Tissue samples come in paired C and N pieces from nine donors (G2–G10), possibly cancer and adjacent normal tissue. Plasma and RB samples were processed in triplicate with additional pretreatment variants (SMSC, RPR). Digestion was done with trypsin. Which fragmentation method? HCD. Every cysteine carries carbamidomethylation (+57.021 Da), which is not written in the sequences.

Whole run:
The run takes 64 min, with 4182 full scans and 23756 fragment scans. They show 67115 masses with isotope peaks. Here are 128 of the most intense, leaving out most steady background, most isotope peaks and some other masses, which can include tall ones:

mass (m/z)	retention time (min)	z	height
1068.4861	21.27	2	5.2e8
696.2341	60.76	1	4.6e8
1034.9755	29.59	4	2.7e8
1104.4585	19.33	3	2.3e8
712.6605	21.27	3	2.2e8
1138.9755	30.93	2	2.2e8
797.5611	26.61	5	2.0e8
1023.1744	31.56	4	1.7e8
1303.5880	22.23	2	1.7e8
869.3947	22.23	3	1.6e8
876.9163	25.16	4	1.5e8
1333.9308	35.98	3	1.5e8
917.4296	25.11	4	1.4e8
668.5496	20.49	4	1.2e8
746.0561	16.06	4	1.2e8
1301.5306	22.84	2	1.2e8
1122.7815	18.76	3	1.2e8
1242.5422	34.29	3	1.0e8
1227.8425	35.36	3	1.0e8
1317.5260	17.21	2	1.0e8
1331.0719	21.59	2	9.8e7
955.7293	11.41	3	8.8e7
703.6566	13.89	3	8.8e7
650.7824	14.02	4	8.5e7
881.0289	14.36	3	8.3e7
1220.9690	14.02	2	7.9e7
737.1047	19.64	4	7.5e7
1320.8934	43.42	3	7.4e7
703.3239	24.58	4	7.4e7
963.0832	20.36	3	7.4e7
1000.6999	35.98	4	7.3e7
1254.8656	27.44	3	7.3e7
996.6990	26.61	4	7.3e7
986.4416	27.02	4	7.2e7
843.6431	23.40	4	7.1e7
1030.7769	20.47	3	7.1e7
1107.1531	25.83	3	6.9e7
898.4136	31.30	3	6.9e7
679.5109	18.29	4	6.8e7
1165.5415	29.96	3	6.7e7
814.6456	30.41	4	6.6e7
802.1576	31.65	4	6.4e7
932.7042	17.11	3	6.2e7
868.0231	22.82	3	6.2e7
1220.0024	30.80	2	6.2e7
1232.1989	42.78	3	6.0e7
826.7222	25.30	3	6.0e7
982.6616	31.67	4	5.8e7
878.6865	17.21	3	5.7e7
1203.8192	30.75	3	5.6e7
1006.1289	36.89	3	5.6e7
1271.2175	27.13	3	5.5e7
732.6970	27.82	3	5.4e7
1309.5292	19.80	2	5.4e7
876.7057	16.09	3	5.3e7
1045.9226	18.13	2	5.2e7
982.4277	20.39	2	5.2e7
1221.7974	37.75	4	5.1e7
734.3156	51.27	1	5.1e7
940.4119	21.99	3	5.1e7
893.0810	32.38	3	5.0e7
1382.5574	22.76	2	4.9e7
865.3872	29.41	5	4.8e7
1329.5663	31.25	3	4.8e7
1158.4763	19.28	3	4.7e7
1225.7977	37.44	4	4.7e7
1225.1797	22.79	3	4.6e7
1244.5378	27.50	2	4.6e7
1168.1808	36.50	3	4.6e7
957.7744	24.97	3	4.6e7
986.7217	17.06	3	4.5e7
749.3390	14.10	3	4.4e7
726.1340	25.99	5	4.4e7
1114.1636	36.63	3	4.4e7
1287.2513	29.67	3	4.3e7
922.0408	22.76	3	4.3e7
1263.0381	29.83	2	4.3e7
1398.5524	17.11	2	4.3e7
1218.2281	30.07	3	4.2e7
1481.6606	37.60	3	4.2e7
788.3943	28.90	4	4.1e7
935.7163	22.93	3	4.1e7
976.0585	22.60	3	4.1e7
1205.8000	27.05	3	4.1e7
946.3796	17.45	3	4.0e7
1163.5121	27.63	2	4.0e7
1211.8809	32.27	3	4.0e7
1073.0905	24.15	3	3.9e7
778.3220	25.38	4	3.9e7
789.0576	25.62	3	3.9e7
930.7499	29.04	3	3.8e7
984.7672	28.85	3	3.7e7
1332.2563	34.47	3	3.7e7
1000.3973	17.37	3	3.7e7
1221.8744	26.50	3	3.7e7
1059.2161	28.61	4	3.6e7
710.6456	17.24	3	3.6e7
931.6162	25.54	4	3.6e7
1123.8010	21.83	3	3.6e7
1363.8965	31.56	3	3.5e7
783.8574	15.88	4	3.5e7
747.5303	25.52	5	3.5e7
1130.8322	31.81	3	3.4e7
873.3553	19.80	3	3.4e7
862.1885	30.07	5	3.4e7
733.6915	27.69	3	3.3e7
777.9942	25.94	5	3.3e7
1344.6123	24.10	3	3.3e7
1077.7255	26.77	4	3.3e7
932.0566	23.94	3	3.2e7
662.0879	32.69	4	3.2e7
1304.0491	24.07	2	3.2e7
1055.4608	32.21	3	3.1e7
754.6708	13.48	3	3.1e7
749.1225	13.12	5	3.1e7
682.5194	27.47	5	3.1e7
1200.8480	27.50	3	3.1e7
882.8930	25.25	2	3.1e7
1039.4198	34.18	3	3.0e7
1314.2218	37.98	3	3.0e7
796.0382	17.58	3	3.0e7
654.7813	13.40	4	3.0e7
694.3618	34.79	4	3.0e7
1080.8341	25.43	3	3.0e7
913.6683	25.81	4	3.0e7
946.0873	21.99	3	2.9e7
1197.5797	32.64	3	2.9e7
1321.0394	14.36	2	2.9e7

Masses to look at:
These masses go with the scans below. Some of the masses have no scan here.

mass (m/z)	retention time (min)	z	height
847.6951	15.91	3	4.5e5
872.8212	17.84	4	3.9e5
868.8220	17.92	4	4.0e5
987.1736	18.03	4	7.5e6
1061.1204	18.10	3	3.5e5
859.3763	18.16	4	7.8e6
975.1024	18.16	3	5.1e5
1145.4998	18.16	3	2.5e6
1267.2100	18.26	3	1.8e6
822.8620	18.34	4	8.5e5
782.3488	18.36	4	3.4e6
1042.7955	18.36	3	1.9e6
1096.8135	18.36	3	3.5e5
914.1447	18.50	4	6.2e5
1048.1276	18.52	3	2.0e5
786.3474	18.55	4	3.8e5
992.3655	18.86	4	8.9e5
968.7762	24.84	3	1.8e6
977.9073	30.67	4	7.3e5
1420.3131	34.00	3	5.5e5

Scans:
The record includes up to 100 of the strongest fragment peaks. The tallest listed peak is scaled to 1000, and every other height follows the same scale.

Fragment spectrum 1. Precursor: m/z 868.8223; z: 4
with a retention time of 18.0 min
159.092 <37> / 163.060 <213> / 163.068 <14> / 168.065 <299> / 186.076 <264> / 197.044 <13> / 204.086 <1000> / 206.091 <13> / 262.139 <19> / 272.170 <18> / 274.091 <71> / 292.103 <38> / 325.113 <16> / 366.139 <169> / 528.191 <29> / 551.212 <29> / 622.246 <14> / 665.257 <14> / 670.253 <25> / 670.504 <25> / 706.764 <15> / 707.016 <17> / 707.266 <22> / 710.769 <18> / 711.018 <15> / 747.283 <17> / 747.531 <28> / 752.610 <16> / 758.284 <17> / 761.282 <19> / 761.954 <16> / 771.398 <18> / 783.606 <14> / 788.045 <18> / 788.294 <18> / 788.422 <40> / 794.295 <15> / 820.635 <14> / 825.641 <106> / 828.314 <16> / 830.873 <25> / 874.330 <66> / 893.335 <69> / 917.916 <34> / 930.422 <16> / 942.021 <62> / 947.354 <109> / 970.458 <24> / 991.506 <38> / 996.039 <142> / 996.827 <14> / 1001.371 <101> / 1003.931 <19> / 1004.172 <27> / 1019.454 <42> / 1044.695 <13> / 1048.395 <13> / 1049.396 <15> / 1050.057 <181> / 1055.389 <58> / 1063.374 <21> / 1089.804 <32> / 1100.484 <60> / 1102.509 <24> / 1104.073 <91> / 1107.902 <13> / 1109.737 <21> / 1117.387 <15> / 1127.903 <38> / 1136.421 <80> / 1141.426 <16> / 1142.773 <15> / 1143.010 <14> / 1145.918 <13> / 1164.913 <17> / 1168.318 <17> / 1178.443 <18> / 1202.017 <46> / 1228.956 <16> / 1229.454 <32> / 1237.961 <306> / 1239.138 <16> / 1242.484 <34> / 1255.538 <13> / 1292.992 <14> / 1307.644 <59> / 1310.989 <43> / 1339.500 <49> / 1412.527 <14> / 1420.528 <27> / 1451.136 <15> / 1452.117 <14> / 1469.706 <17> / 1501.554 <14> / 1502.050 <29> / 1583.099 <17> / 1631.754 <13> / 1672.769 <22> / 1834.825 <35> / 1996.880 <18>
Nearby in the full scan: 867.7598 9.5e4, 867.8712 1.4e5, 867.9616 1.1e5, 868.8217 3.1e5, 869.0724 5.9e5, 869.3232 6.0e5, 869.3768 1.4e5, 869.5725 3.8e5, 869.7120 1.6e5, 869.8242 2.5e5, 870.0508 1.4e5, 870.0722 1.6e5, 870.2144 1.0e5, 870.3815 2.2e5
Ranking: {"WGQNCSCHHGGYYNCEDK with an N-glycan of about 1200 Da, composition not settled": "90%"}
Assigned peaks: 159.092 Imm-W, 168.065 ox HexNAc-2H2O, 186.076 ox HexNAc-H2O, 204.086 ox HexNAc, 262.139 y2, 366.139 ox HexHexNAc, 528.191 ox Hex2HexNAc, 551.212 y4, 665.257 y5, 670.253 Y2^4+, 670.504 Y2^4+ isotope, 706.764 Y2+Fuc^4+, 707.016 Y2+Fuc^4+ isotope, 707.266 Y2+Fuc^4+ 2nd isotope, 710.769 Y3^4+, 711.018 Y3^4+ isotope, 761.282 y12-H2O^2+, 825.641 Y1^3+, 828.314 y6, 874.330 Y1+Fuc^3+, 893.335 Y2^3+, 942.021 Y2+Fuc^3+, 947.354 Y3^3+, 1001.371 Y4^3+, 1048.395 y8, 1049.396 y8 isotope, 1055.389 Y5^3+, 1063.374 b17^2+, 1136.421 Y0^2+, 1237.961 Y1^2+, 1242.484 y10, 1310.989 Y1+Fuc^2+, 1339.500 Y2^2+, 1412.527 Y2+Fuc^2+, 1420.528 Y3^2+, 1501.554 Y4^2+, 1502.050 Y4^2+ isotope

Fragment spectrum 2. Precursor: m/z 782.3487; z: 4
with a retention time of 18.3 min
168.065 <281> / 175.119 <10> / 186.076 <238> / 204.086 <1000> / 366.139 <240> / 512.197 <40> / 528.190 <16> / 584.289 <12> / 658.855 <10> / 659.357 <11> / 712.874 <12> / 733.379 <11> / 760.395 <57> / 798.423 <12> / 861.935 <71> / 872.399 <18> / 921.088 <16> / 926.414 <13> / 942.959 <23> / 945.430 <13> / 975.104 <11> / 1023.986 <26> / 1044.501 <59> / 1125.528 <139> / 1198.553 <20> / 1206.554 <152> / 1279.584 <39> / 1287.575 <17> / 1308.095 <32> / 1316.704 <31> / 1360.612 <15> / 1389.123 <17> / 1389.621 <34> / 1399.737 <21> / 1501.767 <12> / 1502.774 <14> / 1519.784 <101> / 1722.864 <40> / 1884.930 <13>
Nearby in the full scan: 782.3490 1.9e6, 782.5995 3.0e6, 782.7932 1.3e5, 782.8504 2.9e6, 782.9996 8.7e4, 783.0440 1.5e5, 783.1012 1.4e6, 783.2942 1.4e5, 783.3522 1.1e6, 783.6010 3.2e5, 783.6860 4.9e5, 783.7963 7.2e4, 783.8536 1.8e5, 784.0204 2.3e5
Ranking: {"KLN[+1809.6661]YTLSQGHR": "90%"}
Assigned peaks: 168.065 ox HexNAc-2H2O, 175.119 y1, 186.076 ox HexNAc-H2O, 204.086 ox HexNAc, 366.139 ox HexHexNAc, 512.197 ox HexHexNAcFuc, 528.190 ox Hex2HexNAc, 584.289 y5, 658.855 Y0^2+, 659.357 Y0^2+ isotope, 760.395 Y1^2+, 798.423 y7, 861.935 Y2^2+, 942.959 Y3^2+, 1023.986 Y4^2+, 1316.704 Y0, 1519.784 Y1, 1722.864 Y2, 1884.930 Y3

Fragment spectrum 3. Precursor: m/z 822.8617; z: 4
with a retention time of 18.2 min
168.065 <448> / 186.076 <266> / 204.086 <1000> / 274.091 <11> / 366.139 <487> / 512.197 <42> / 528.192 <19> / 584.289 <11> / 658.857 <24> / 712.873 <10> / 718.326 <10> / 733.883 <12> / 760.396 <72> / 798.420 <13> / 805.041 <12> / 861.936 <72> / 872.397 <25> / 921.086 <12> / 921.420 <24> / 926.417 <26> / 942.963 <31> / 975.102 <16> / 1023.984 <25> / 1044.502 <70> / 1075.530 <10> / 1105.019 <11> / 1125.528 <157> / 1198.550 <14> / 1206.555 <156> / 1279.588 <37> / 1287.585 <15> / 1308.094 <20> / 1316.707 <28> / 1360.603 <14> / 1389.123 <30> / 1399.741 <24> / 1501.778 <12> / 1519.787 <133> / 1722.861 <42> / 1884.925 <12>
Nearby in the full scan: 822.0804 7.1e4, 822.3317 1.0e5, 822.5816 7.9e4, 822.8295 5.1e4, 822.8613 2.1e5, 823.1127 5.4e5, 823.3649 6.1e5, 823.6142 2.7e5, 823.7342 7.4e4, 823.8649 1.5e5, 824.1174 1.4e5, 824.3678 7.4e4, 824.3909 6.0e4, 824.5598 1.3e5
Ranking: {"KLN[+1971.7189]YTLSQGHR": "90%"}
Assigned peaks: 168.065 ox HexNAc-2H2O, 186.076 ox HexNAc-H2O, 204.086 ox HexNAc, 366.139 ox HexHexNAc, 512.197 ox HexHexNAcFuc, 528.192 ox Hex2HexNAc, 584.289 y5, 658.857 Y0^2+, 760.396 Y1^2+, 798.420 y7, 861.936 Y2^2+, 942.963 Y3^2+, 1023.984 Y4^2+, 1075.530 y9, 1105.019 Y5^2+, 1316.707 Y0, 1519.787 Y1, 1722.861 Y2, 1884.925 Y3

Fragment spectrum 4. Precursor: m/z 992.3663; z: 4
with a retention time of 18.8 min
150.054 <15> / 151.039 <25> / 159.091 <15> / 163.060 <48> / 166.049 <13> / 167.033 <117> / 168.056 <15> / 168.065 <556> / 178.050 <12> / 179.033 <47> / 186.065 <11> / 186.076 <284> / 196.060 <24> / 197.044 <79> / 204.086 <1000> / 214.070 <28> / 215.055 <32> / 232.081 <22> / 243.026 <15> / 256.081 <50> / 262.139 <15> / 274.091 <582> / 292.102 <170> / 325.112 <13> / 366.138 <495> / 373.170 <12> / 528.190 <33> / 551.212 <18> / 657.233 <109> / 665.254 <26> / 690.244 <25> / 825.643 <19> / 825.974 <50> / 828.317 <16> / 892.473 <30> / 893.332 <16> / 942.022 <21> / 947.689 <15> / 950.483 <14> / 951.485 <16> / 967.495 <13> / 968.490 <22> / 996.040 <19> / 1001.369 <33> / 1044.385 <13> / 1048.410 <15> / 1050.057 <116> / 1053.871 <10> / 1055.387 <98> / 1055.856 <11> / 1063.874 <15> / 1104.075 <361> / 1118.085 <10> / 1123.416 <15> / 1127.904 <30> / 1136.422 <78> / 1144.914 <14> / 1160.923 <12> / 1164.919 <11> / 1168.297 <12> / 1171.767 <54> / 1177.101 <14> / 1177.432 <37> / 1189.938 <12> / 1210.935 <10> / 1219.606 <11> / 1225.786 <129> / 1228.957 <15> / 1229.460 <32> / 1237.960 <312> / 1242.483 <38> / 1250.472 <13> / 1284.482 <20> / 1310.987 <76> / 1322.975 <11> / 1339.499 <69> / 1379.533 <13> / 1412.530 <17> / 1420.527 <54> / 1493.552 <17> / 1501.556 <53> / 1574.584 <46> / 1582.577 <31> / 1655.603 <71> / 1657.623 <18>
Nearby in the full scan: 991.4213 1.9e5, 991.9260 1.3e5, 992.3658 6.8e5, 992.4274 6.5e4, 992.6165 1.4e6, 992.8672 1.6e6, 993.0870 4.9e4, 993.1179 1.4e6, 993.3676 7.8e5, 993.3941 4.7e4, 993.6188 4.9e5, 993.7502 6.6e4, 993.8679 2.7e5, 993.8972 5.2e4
Ranking: {"WGQN[+1694.6027]CSCHHGGYYNCEDK": "90%"}
Assigned peaks: 159.091 Imm-W, 168.065 ox HexNAc-2H2O, 186.076 ox HexNAc-H2O, 204.086 ox HexNAc, 262.139 y2, 274.091 ox NeuAc-H2O, 292.102 ox NeuAc, 366.138 ox HexHexNAc, 373.170 y3-H2O, 528.190 ox Hex2HexNAc, 551.212 y4, 657.233 ox HexHexNAcNeuAc, 665.254 y5, 825.643 Y1^3+, 825.974 Y1^3+ isotope, 828.317 y6, 893.332 Y2^3+, 942.022 Y2+Fuc^3+, 1001.369 Y4^3+, 1048.410 y8, 1055.387 Y5^3+, 1136.422 Y0^2+, 1237.960 Y1^2+, 1242.483 y10, 1310.987 Y1+Fuc^2+, 1339.499 Y2^2+, 1379.533 y11, 1412.530 Y2+Fuc^2+, 1420.527 Y3^2+, 1501.556 Y4^2+, 1582.577 Y5^2+

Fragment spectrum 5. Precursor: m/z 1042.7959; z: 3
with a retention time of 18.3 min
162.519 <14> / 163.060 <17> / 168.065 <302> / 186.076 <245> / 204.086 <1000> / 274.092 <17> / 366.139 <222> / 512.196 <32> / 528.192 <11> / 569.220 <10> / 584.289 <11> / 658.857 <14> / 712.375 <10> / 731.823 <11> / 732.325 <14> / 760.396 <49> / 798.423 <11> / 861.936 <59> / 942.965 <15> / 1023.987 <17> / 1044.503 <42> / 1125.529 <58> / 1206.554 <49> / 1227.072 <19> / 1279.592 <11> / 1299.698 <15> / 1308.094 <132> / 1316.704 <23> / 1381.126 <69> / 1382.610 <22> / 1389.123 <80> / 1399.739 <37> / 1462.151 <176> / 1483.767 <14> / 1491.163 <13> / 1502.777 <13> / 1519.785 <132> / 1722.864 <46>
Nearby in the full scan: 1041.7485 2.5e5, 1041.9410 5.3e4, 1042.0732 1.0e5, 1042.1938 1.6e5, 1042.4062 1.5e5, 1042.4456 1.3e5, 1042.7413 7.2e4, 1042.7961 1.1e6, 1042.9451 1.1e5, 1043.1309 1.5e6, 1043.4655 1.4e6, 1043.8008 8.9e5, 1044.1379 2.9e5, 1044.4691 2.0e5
Ranking: {"KLN[+1809.6661]YTLSQGHR": "90%"}
Assigned peaks: 168.065 ox HexNAc-2H2O, 186.076 ox HexNAc-H2O, 204.086 ox HexNAc, 366.139 ox HexHexNAc, 512.196 ox HexHexNAcFuc, 528.192 ox Hex2HexNAc, 584.289 y5, 658.857 Y0^2+, 760.396 Y1^2+, 798.423 y7, 861.936 Y2^2+, 942.965 Y3^2+, 1023.987 Y4^2+, 1316.704 Y0, 1519.785 Y1, 1722.864 Y2

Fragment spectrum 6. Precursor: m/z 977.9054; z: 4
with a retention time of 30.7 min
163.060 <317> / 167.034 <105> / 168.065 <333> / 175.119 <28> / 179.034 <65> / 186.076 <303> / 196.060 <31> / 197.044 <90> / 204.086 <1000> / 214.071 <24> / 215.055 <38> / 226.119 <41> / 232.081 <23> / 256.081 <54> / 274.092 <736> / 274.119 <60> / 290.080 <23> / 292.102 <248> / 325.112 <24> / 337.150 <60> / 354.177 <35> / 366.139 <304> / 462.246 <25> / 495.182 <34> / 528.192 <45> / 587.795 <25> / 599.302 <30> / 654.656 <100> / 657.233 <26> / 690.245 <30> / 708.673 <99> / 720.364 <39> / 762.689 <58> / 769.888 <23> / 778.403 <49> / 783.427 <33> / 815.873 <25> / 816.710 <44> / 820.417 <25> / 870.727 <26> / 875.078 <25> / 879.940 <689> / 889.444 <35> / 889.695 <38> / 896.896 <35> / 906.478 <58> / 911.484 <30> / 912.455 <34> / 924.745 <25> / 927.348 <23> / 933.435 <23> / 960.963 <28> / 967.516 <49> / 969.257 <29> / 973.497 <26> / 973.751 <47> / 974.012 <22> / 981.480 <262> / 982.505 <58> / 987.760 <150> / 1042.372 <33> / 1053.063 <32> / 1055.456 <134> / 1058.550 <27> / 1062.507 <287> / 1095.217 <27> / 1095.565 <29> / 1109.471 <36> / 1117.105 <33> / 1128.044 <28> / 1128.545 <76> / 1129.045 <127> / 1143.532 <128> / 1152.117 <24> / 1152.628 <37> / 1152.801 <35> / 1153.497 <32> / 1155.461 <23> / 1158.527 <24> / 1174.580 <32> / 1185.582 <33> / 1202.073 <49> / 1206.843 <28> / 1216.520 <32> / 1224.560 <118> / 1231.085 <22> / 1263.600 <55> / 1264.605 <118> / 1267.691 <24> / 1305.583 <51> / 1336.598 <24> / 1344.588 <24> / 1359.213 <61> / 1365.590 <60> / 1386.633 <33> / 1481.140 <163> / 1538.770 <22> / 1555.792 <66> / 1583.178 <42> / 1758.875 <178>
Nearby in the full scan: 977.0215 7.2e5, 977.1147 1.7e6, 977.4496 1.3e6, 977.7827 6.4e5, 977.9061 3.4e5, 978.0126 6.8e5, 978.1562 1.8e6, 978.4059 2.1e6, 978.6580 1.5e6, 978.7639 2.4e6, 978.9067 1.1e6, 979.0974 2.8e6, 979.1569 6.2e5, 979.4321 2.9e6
Ranking: {"SANSTLAQALHWTR, glycosylated (about 2351 Da of glycan, composition uncertain), taking the precursor as the M+2 isotope peak": "90%"}
Assigned peaks: 168.065 ox HexNAc-2H2O, 175.119 y1, 186.076 ox HexNAc-H2O, 204.086 ox HexNAc, 366.139 ox HexHexNAc, 462.246 y3, 528.192 ox Hex2HexNAc, 599.302 y4, 654.656 Y2^3+, 708.673 Y3^3+, 762.689 Y4^3+, 778.403 Y0^2+, 783.427 y6, 816.710 Y5^3+, 879.940 Y1^2+, 911.484 y7, 981.480 Y2^2+, 1062.507 Y3^2+, 1143.532 Y4^2+, 1224.560 Y5^2+, 1263.600 b12-NH3, 1555.792 Y0, 1758.875 Y1

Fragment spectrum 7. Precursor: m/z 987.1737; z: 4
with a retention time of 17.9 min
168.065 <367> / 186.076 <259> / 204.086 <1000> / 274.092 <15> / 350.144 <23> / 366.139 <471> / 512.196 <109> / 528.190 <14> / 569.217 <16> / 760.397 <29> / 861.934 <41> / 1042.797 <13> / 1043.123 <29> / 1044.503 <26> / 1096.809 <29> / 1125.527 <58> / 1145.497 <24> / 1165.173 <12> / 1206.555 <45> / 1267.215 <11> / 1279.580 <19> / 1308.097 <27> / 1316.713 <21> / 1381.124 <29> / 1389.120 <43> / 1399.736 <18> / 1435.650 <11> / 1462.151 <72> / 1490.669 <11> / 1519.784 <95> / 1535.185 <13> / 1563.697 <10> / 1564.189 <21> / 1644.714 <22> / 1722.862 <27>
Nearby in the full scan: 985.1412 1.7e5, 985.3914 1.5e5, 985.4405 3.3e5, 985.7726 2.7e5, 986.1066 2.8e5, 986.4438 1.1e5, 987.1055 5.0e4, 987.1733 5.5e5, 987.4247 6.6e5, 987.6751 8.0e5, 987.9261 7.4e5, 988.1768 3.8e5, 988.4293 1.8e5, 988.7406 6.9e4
Ranking: unknown

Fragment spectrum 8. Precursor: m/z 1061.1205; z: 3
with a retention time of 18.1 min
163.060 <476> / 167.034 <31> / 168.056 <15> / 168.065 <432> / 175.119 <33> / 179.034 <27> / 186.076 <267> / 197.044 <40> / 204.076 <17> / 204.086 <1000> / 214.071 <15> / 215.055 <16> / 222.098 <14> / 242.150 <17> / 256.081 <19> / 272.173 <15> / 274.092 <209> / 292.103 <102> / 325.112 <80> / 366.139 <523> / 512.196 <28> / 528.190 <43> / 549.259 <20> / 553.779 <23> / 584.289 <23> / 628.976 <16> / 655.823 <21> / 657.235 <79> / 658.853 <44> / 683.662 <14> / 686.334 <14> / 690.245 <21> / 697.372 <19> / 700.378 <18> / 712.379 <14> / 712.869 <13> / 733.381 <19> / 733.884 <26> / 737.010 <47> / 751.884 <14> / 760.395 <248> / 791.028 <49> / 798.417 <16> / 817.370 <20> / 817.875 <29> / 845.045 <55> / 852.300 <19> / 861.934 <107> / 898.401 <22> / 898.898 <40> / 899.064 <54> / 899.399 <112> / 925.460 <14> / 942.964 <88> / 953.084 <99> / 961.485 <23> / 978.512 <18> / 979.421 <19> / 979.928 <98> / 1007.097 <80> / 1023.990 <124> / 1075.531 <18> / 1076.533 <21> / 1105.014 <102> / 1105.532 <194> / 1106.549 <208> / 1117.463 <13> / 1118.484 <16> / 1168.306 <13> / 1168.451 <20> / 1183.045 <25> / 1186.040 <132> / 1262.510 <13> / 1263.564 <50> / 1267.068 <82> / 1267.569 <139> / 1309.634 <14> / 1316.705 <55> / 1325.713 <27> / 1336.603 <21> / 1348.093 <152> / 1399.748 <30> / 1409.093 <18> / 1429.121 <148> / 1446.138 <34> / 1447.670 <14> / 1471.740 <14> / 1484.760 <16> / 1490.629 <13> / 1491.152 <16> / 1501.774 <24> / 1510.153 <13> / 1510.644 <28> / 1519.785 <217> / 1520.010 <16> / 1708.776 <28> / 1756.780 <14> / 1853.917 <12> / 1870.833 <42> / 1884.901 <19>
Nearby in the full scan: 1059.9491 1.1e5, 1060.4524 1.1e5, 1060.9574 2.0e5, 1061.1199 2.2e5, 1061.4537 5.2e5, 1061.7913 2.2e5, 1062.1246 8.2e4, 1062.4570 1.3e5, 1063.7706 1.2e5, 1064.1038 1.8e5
Ranking: {"KLNYTLSQGHR, glycosylated (about 1865 Da of glycan, composition uncertain)": "90%"}
Assigned peaks: 168.065 ox HexNAc-2H2O, 175.119 y1, 186.076 ox HexNAc-H2O, 204.086 ox HexNAc, 366.139 ox HexHexNAc, 528.190 ox Hex2HexNAc, 584.289 y5, 628.976 Y3^3+, 658.853 Y0^2+, 697.372 y6, 737.010 Y5^3+, 760.395 Y1^2+, 798.417 y7, 861.934 Y2^2+, 942.964 Y3^2+, 961.485 y8, 1023.990 Y4^2+, 1075.531 y9, 1076.533 y9 isotope, 1105.014 Y5^2+, 1316.705 Y0, 1519.785 Y1, 1884.901 Y3

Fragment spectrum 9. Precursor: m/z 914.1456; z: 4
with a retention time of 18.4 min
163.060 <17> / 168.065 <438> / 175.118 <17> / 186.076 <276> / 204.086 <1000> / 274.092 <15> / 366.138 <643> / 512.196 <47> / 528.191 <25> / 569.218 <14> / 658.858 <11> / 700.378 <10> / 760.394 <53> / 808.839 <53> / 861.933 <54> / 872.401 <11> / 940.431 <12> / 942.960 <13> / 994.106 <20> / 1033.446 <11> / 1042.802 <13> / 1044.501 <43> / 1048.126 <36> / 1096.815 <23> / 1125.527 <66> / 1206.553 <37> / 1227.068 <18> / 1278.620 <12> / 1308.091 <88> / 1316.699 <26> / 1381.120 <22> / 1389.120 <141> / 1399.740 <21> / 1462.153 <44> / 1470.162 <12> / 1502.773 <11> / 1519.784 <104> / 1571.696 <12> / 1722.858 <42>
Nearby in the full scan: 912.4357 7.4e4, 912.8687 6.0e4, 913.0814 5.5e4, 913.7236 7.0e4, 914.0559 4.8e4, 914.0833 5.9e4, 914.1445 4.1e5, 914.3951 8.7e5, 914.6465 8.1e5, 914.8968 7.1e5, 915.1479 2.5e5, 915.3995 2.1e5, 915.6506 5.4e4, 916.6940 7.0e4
Ranking: unknown

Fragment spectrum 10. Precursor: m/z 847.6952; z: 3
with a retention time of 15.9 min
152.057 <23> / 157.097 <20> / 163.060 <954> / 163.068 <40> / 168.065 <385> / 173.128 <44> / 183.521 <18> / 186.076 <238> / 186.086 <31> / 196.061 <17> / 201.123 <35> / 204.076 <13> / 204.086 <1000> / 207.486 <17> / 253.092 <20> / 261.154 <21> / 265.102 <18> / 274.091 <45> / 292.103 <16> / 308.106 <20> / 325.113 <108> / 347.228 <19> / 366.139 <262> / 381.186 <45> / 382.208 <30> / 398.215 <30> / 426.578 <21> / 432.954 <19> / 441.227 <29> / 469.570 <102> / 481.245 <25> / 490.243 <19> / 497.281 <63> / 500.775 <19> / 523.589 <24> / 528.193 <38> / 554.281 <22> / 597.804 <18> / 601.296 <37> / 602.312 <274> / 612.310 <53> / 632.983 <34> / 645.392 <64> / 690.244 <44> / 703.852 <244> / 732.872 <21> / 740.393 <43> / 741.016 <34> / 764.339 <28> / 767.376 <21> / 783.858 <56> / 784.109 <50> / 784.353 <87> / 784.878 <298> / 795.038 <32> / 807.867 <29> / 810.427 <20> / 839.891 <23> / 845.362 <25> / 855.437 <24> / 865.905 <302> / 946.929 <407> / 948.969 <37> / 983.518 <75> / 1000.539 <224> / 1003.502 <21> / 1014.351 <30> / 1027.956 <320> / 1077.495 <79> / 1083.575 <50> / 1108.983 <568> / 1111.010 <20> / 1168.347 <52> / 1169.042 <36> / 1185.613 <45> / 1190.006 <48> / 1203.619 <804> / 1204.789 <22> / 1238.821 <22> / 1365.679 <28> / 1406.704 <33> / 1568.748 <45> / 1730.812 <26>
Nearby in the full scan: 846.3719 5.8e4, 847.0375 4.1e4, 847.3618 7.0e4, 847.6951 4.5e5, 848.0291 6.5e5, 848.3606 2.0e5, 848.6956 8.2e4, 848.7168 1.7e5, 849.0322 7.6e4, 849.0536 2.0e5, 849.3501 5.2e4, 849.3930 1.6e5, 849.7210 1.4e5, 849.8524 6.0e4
Ranking: {"SLTTSLHNK with an N-glycan of about 1541 Da, composition not settled": "90%"}
Assigned peaks: 168.065 ox HexNAc-2H2O, 173.128 a2, 186.076 ox HexNAc-H2O, 201.123 b2, 204.086 ox HexNAc, 261.154 y2, 366.139 ox HexHexNAc, 381.186 y3-NH3, 398.215 y3, 469.570 Y2^3+, 490.243 b5, 500.775 Y0^2+, 523.589 Y3^3+, 528.193 ox Hex2HexNAc, 602.312 Y1^2+, 703.852 Y2^2+, 740.393 b7, 784.878 Y3^2+, 865.905 Y4^2+, 946.929 Y5^2+, 1000.539 Y0, 1203.619 Y1, 1406.704 Y2, 1568.748 Y3, 1730.812 Y4

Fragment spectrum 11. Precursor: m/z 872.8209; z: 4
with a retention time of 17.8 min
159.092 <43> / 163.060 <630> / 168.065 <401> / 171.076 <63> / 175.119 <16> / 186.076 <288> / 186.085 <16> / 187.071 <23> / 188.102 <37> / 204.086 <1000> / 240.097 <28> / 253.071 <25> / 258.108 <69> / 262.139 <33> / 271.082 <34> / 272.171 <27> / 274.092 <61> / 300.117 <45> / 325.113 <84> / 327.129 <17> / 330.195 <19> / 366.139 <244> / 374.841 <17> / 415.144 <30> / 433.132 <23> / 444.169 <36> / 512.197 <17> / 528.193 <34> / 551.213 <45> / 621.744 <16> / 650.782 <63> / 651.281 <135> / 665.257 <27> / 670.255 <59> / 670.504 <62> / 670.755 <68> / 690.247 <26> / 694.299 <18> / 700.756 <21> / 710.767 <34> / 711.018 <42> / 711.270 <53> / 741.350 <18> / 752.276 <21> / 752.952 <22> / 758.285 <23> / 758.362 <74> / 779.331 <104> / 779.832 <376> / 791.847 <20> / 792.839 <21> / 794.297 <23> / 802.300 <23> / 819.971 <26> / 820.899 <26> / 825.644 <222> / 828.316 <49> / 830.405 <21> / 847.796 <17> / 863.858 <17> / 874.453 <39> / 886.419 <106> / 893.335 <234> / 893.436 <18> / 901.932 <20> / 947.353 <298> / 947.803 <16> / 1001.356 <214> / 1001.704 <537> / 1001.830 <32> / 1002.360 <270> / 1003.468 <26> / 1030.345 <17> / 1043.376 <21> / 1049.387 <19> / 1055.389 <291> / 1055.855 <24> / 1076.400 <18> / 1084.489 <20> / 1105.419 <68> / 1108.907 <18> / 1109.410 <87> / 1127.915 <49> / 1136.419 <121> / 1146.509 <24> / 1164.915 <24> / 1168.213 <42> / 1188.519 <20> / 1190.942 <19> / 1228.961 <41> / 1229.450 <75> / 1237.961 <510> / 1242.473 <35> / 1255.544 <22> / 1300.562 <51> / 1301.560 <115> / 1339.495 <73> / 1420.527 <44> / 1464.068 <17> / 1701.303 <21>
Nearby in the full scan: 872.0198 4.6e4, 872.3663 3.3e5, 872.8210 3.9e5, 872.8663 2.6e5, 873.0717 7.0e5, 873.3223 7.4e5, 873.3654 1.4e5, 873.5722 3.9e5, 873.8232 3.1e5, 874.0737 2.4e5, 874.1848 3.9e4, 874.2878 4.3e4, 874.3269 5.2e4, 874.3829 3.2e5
Ranking: {"WGQNCSCHHGGYYNCEDK, glycosylated (about 1216 Da of glycan, composition uncertain)": "90%"}
Assigned peaks: 159.092 Imm-W, 168.065 ox HexNAc-2H2O, 186.076 ox HexNAc-H2O, 186.085 GQ internal, 204.086 ox HexNAc, 262.139 y2, 366.139 ox HexHexNAc, 528.193 ox Hex2HexNAc, 551.213 y4, 621.744 y10^2+, 665.257 y5, 670.255 Y2^4+, 670.504 Y2^4+ isotope, 670.755 Y2^4+ 2nd isotope, 710.767 Y3^4+, 711.018 Y3^4+ isotope, 711.270 Y3^4+ 2nd isotope, 825.644 Y1^3+, 828.316 y6, 893.335 Y2^3+, 947.353 Y3^3+, 1001.356 Y4^3+, 1002.360 a8, 1030.345 b8, 1043.376 y17^2+, 1055.389 Y5^3+, 1105.419 y9, 1136.419 Y0^2+, 1237.961 Y1^2+, 1242.473 y10, 1339.495 Y2^2+, 1420.527 Y3^2+

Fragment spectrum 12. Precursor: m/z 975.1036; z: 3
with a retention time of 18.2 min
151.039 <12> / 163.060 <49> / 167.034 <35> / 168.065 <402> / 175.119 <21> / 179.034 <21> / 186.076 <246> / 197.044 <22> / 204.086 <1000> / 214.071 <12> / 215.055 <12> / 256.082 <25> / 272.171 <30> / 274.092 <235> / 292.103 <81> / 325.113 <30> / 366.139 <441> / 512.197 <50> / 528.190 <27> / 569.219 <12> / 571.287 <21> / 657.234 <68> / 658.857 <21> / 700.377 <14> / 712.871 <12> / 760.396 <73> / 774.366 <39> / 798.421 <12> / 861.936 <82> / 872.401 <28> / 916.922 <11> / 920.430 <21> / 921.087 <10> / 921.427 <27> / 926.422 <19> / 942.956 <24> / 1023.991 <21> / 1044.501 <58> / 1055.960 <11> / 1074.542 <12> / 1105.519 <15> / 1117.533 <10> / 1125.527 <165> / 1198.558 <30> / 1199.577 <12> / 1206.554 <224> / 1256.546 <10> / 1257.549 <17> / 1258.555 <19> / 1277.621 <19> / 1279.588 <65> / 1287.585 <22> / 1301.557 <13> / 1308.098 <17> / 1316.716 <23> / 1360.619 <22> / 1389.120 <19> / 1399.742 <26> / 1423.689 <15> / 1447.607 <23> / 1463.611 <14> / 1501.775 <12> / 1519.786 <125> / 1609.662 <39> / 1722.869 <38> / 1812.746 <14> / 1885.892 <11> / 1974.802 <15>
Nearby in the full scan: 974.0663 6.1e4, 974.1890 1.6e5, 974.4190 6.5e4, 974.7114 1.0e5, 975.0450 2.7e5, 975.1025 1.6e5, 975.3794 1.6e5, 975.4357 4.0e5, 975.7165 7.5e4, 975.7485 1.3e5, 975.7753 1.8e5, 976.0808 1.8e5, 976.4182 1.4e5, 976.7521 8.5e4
Ranking: {"KLNYTLSQGHR plus an N-glycan near 1607 Da; its composition is open": "90%"}
Assigned peaks: 168.065 ox HexNAc-2H2O, 175.119 y1, 186.076 ox HexNAc-H2O, 204.086 ox HexNAc, 366.139 ox HexHexNAc, 512.197 ox HexHexNAcFuc, 528.190 ox Hex2HexNAc, 658.857 Y0^2+, 760.396 Y1^2+, 798.421 y7, 861.936 Y2^2+, 942.956 Y3^2+, 1023.991 Y4^2+, 1316.716 Y0, 1519.786 Y1, 1722.869 Y2

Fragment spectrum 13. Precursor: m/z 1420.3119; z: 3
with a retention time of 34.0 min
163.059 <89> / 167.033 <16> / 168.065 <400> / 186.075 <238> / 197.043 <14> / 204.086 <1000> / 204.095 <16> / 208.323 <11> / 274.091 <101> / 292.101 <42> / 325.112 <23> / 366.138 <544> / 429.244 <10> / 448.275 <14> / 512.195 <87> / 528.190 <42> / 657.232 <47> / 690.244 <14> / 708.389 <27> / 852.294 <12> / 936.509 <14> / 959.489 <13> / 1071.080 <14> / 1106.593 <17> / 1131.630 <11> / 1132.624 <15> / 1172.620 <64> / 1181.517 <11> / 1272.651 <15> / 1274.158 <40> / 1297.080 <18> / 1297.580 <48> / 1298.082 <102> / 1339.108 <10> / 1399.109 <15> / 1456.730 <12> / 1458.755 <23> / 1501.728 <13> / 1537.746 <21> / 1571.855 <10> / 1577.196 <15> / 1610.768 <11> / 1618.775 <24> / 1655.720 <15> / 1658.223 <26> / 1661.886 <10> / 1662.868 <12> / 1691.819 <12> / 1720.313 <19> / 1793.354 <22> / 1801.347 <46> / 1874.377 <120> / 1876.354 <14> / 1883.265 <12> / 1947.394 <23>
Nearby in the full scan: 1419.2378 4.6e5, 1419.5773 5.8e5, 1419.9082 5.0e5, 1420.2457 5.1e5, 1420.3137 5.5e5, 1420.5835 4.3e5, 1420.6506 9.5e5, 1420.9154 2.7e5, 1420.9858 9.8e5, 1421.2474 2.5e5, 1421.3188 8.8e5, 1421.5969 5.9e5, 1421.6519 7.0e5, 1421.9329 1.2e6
Ranking: {"GILNATISVAEINHPVTTYK with an N-glycan of about 2118 Da, composition not settled": "90%"}
Assigned peaks: 168.065 ox HexNAc-2H2O, 186.075 ox HexNAc-H2O, 204.086 ox HexNAc, 366.138 ox HexHexNAc, 512.195 ox HexHexNAcFuc, 528.190 ox Hex2HexNAc, 708.389 y6, 959.489 y8, 1071.080 Y0^2+, 1172.620 Y1^2+, 1272.651 y11, 1274.158 Y2^2+, 1458.755 y13

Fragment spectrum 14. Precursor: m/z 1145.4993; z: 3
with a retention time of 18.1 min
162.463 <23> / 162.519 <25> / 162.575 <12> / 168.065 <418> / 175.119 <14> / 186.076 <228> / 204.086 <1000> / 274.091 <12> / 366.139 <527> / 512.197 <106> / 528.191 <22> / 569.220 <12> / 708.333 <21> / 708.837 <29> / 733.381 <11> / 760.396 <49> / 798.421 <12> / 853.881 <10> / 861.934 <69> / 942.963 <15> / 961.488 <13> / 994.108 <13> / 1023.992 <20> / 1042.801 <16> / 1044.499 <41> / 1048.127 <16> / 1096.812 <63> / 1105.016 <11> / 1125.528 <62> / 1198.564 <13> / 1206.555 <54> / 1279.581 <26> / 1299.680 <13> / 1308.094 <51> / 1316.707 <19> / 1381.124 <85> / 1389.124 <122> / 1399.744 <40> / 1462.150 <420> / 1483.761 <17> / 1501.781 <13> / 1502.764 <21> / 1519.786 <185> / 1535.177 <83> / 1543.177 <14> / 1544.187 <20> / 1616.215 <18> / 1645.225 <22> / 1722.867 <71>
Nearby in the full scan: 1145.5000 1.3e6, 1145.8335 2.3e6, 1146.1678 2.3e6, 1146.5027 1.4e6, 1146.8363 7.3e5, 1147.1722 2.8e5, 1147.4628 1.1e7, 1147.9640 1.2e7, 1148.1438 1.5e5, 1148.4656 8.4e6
Ranking: {"KLNYTLSQGHR with an N-glycan of about 2118 Da, composition not settled": "90%"}
Assigned peaks: 168.065 ox HexNAc-2H2O, 175.119 y1, 186.076 ox HexNAc-H2O, 204.086 ox HexNAc, 366.139 ox HexHexNAc, 512.197 ox HexHexNAcFuc, 528.191 ox Hex2HexNAc, 760.396 Y1^2+, 798.421 y7, 861.934 Y2^2+, 942.963 Y3^2+, 961.488 y8, 1023.992 Y4^2+, 1105.016 Y5^2+, 1316.707 Y0, 1519.786 Y1, 1722.867 Y2

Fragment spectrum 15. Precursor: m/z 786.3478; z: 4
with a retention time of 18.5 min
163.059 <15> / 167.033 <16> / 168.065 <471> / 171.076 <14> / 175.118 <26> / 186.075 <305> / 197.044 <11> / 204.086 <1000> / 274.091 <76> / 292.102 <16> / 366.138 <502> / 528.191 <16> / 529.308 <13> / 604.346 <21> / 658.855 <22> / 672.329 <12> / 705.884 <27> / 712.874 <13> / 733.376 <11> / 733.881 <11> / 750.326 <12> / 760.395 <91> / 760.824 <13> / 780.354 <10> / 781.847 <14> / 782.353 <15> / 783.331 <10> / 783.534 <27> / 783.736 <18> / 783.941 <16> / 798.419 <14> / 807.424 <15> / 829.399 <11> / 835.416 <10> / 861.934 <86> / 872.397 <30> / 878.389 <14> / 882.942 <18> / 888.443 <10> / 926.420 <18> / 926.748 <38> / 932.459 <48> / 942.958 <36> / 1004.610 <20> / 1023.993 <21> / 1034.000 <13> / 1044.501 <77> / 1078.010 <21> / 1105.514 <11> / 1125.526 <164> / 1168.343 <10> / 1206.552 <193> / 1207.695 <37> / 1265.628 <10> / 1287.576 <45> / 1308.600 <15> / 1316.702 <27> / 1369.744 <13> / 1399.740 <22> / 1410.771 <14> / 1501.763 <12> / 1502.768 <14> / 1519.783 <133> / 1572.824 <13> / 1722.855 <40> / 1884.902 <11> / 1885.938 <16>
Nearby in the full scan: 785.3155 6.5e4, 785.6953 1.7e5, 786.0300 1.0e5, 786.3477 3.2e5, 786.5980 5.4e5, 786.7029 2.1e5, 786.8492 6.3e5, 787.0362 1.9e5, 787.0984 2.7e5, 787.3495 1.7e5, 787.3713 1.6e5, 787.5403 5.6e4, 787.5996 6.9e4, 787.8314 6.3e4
Ranking: {"KLNYTLSQGHR carrying about 1826 Da of N-glycan of unsettled composition": "90%"}
Assigned peaks: 168.065 ox HexNAc-2H2O, 175.118 y1, 186.075 ox HexNAc-H2O, 204.086 ox HexNAc, 366.138 ox HexHexNAc, 528.191 ox Hex2HexNAc, 658.855 Y0^2+, 760.395 Y1^2+, 798.419 y7, 861.934 Y2^2+, 942.958 Y3^2+, 1023.993 Y4^2+, 1316.702 Y0, 1519.783 Y1, 1722.855 Y2, 1884.902 Y3

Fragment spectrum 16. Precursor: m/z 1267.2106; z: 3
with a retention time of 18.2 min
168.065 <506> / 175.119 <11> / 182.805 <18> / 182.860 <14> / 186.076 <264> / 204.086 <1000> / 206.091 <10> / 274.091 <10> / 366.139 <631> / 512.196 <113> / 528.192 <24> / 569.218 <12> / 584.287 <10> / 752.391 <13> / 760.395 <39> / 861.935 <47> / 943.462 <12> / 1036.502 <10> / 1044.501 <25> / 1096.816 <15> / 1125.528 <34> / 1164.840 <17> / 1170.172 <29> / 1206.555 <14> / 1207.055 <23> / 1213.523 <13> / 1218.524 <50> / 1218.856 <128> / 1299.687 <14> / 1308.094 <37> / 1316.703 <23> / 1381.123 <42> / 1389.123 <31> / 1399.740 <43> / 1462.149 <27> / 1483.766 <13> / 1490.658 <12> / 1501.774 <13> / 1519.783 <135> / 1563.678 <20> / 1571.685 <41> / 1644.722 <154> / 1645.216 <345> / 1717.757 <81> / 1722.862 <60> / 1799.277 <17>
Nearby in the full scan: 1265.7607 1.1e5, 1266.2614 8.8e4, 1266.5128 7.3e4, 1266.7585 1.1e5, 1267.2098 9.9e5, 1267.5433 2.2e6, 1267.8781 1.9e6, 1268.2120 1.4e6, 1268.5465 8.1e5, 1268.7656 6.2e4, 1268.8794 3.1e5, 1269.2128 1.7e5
Ranking: {"KLNYTLSQGHR plus an N-glycan near 2483 Da; its composition is open": "90%"}
Assigned peaks: 168.065 ox HexNAc-2H2O, 175.119 y1, 186.076 ox HexNAc-H2O, 204.086 ox HexNAc, 366.139 ox HexHexNAc, 512.196 ox HexHexNAcFuc, 528.192 ox Hex2HexNAc, 584.287 y5, 760.395 Y1^2+, 861.935 Y2^2+, 943.462 y8-H2O, 1316.703 Y0, 1519.783 Y1, 1722.862 Y2

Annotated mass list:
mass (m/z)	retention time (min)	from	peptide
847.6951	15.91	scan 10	SLTTSLHNK with an N-glycan of about 1541 Da, composition not settled
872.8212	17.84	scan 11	WGQNCSCHHGGYYNCEDK with an N-glycan of about 1216 Da, composition not settled
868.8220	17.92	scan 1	WGQNCSCHHGGYYNCEDK carrying about 1200 Da of N-glycan of unsettled composition
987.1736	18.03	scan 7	not assigned
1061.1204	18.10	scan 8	KLNYTLSQGHR with an N-glycan of about 1865 Da, composition not settled
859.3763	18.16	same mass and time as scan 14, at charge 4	KLNYTLSQGHR, glycosylated (about 2118 Da of glycan, composition uncertain)
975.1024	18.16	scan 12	KLNYTLSQGHR carrying about 1607 Da of N-glycan of unsettled composition
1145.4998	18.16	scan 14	KLNYTLSQGHR carrying about 2118 Da of N-glycan of unsettled composition
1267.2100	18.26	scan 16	KLNYTLSQGHR with an N-glycan of about 2483 Da, composition not settled
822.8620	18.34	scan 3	KLN[+1971.7189]YTLSQGHR
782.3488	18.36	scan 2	KLN[+1809.6661]YTLSQGHR
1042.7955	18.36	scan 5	KLN[+1809.6661]YTLSQGHR
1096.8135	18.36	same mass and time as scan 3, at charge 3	KLN[+1971.7189]YTLSQGHR
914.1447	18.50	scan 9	not assigned
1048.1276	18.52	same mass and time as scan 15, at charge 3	KLNYTLSQGHR with an N-glycan of about 1826 Da, composition not settled
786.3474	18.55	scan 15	KLNYTLSQGHR carrying about 1826 Da of N-glycan of unsettled composition
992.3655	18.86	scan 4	WGQN[+1694.6027]CSCHHGGYYNCEDK
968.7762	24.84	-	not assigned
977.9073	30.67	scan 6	SANSTLAQALHWTR, glycosylated (about 2351 Da of glycan, composition uncertain), taking the precursor as the M+2 isotope peak
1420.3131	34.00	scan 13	GILNATISVAEINHPVTTYK carrying about 2118 Da of N-glycan of unsettled composition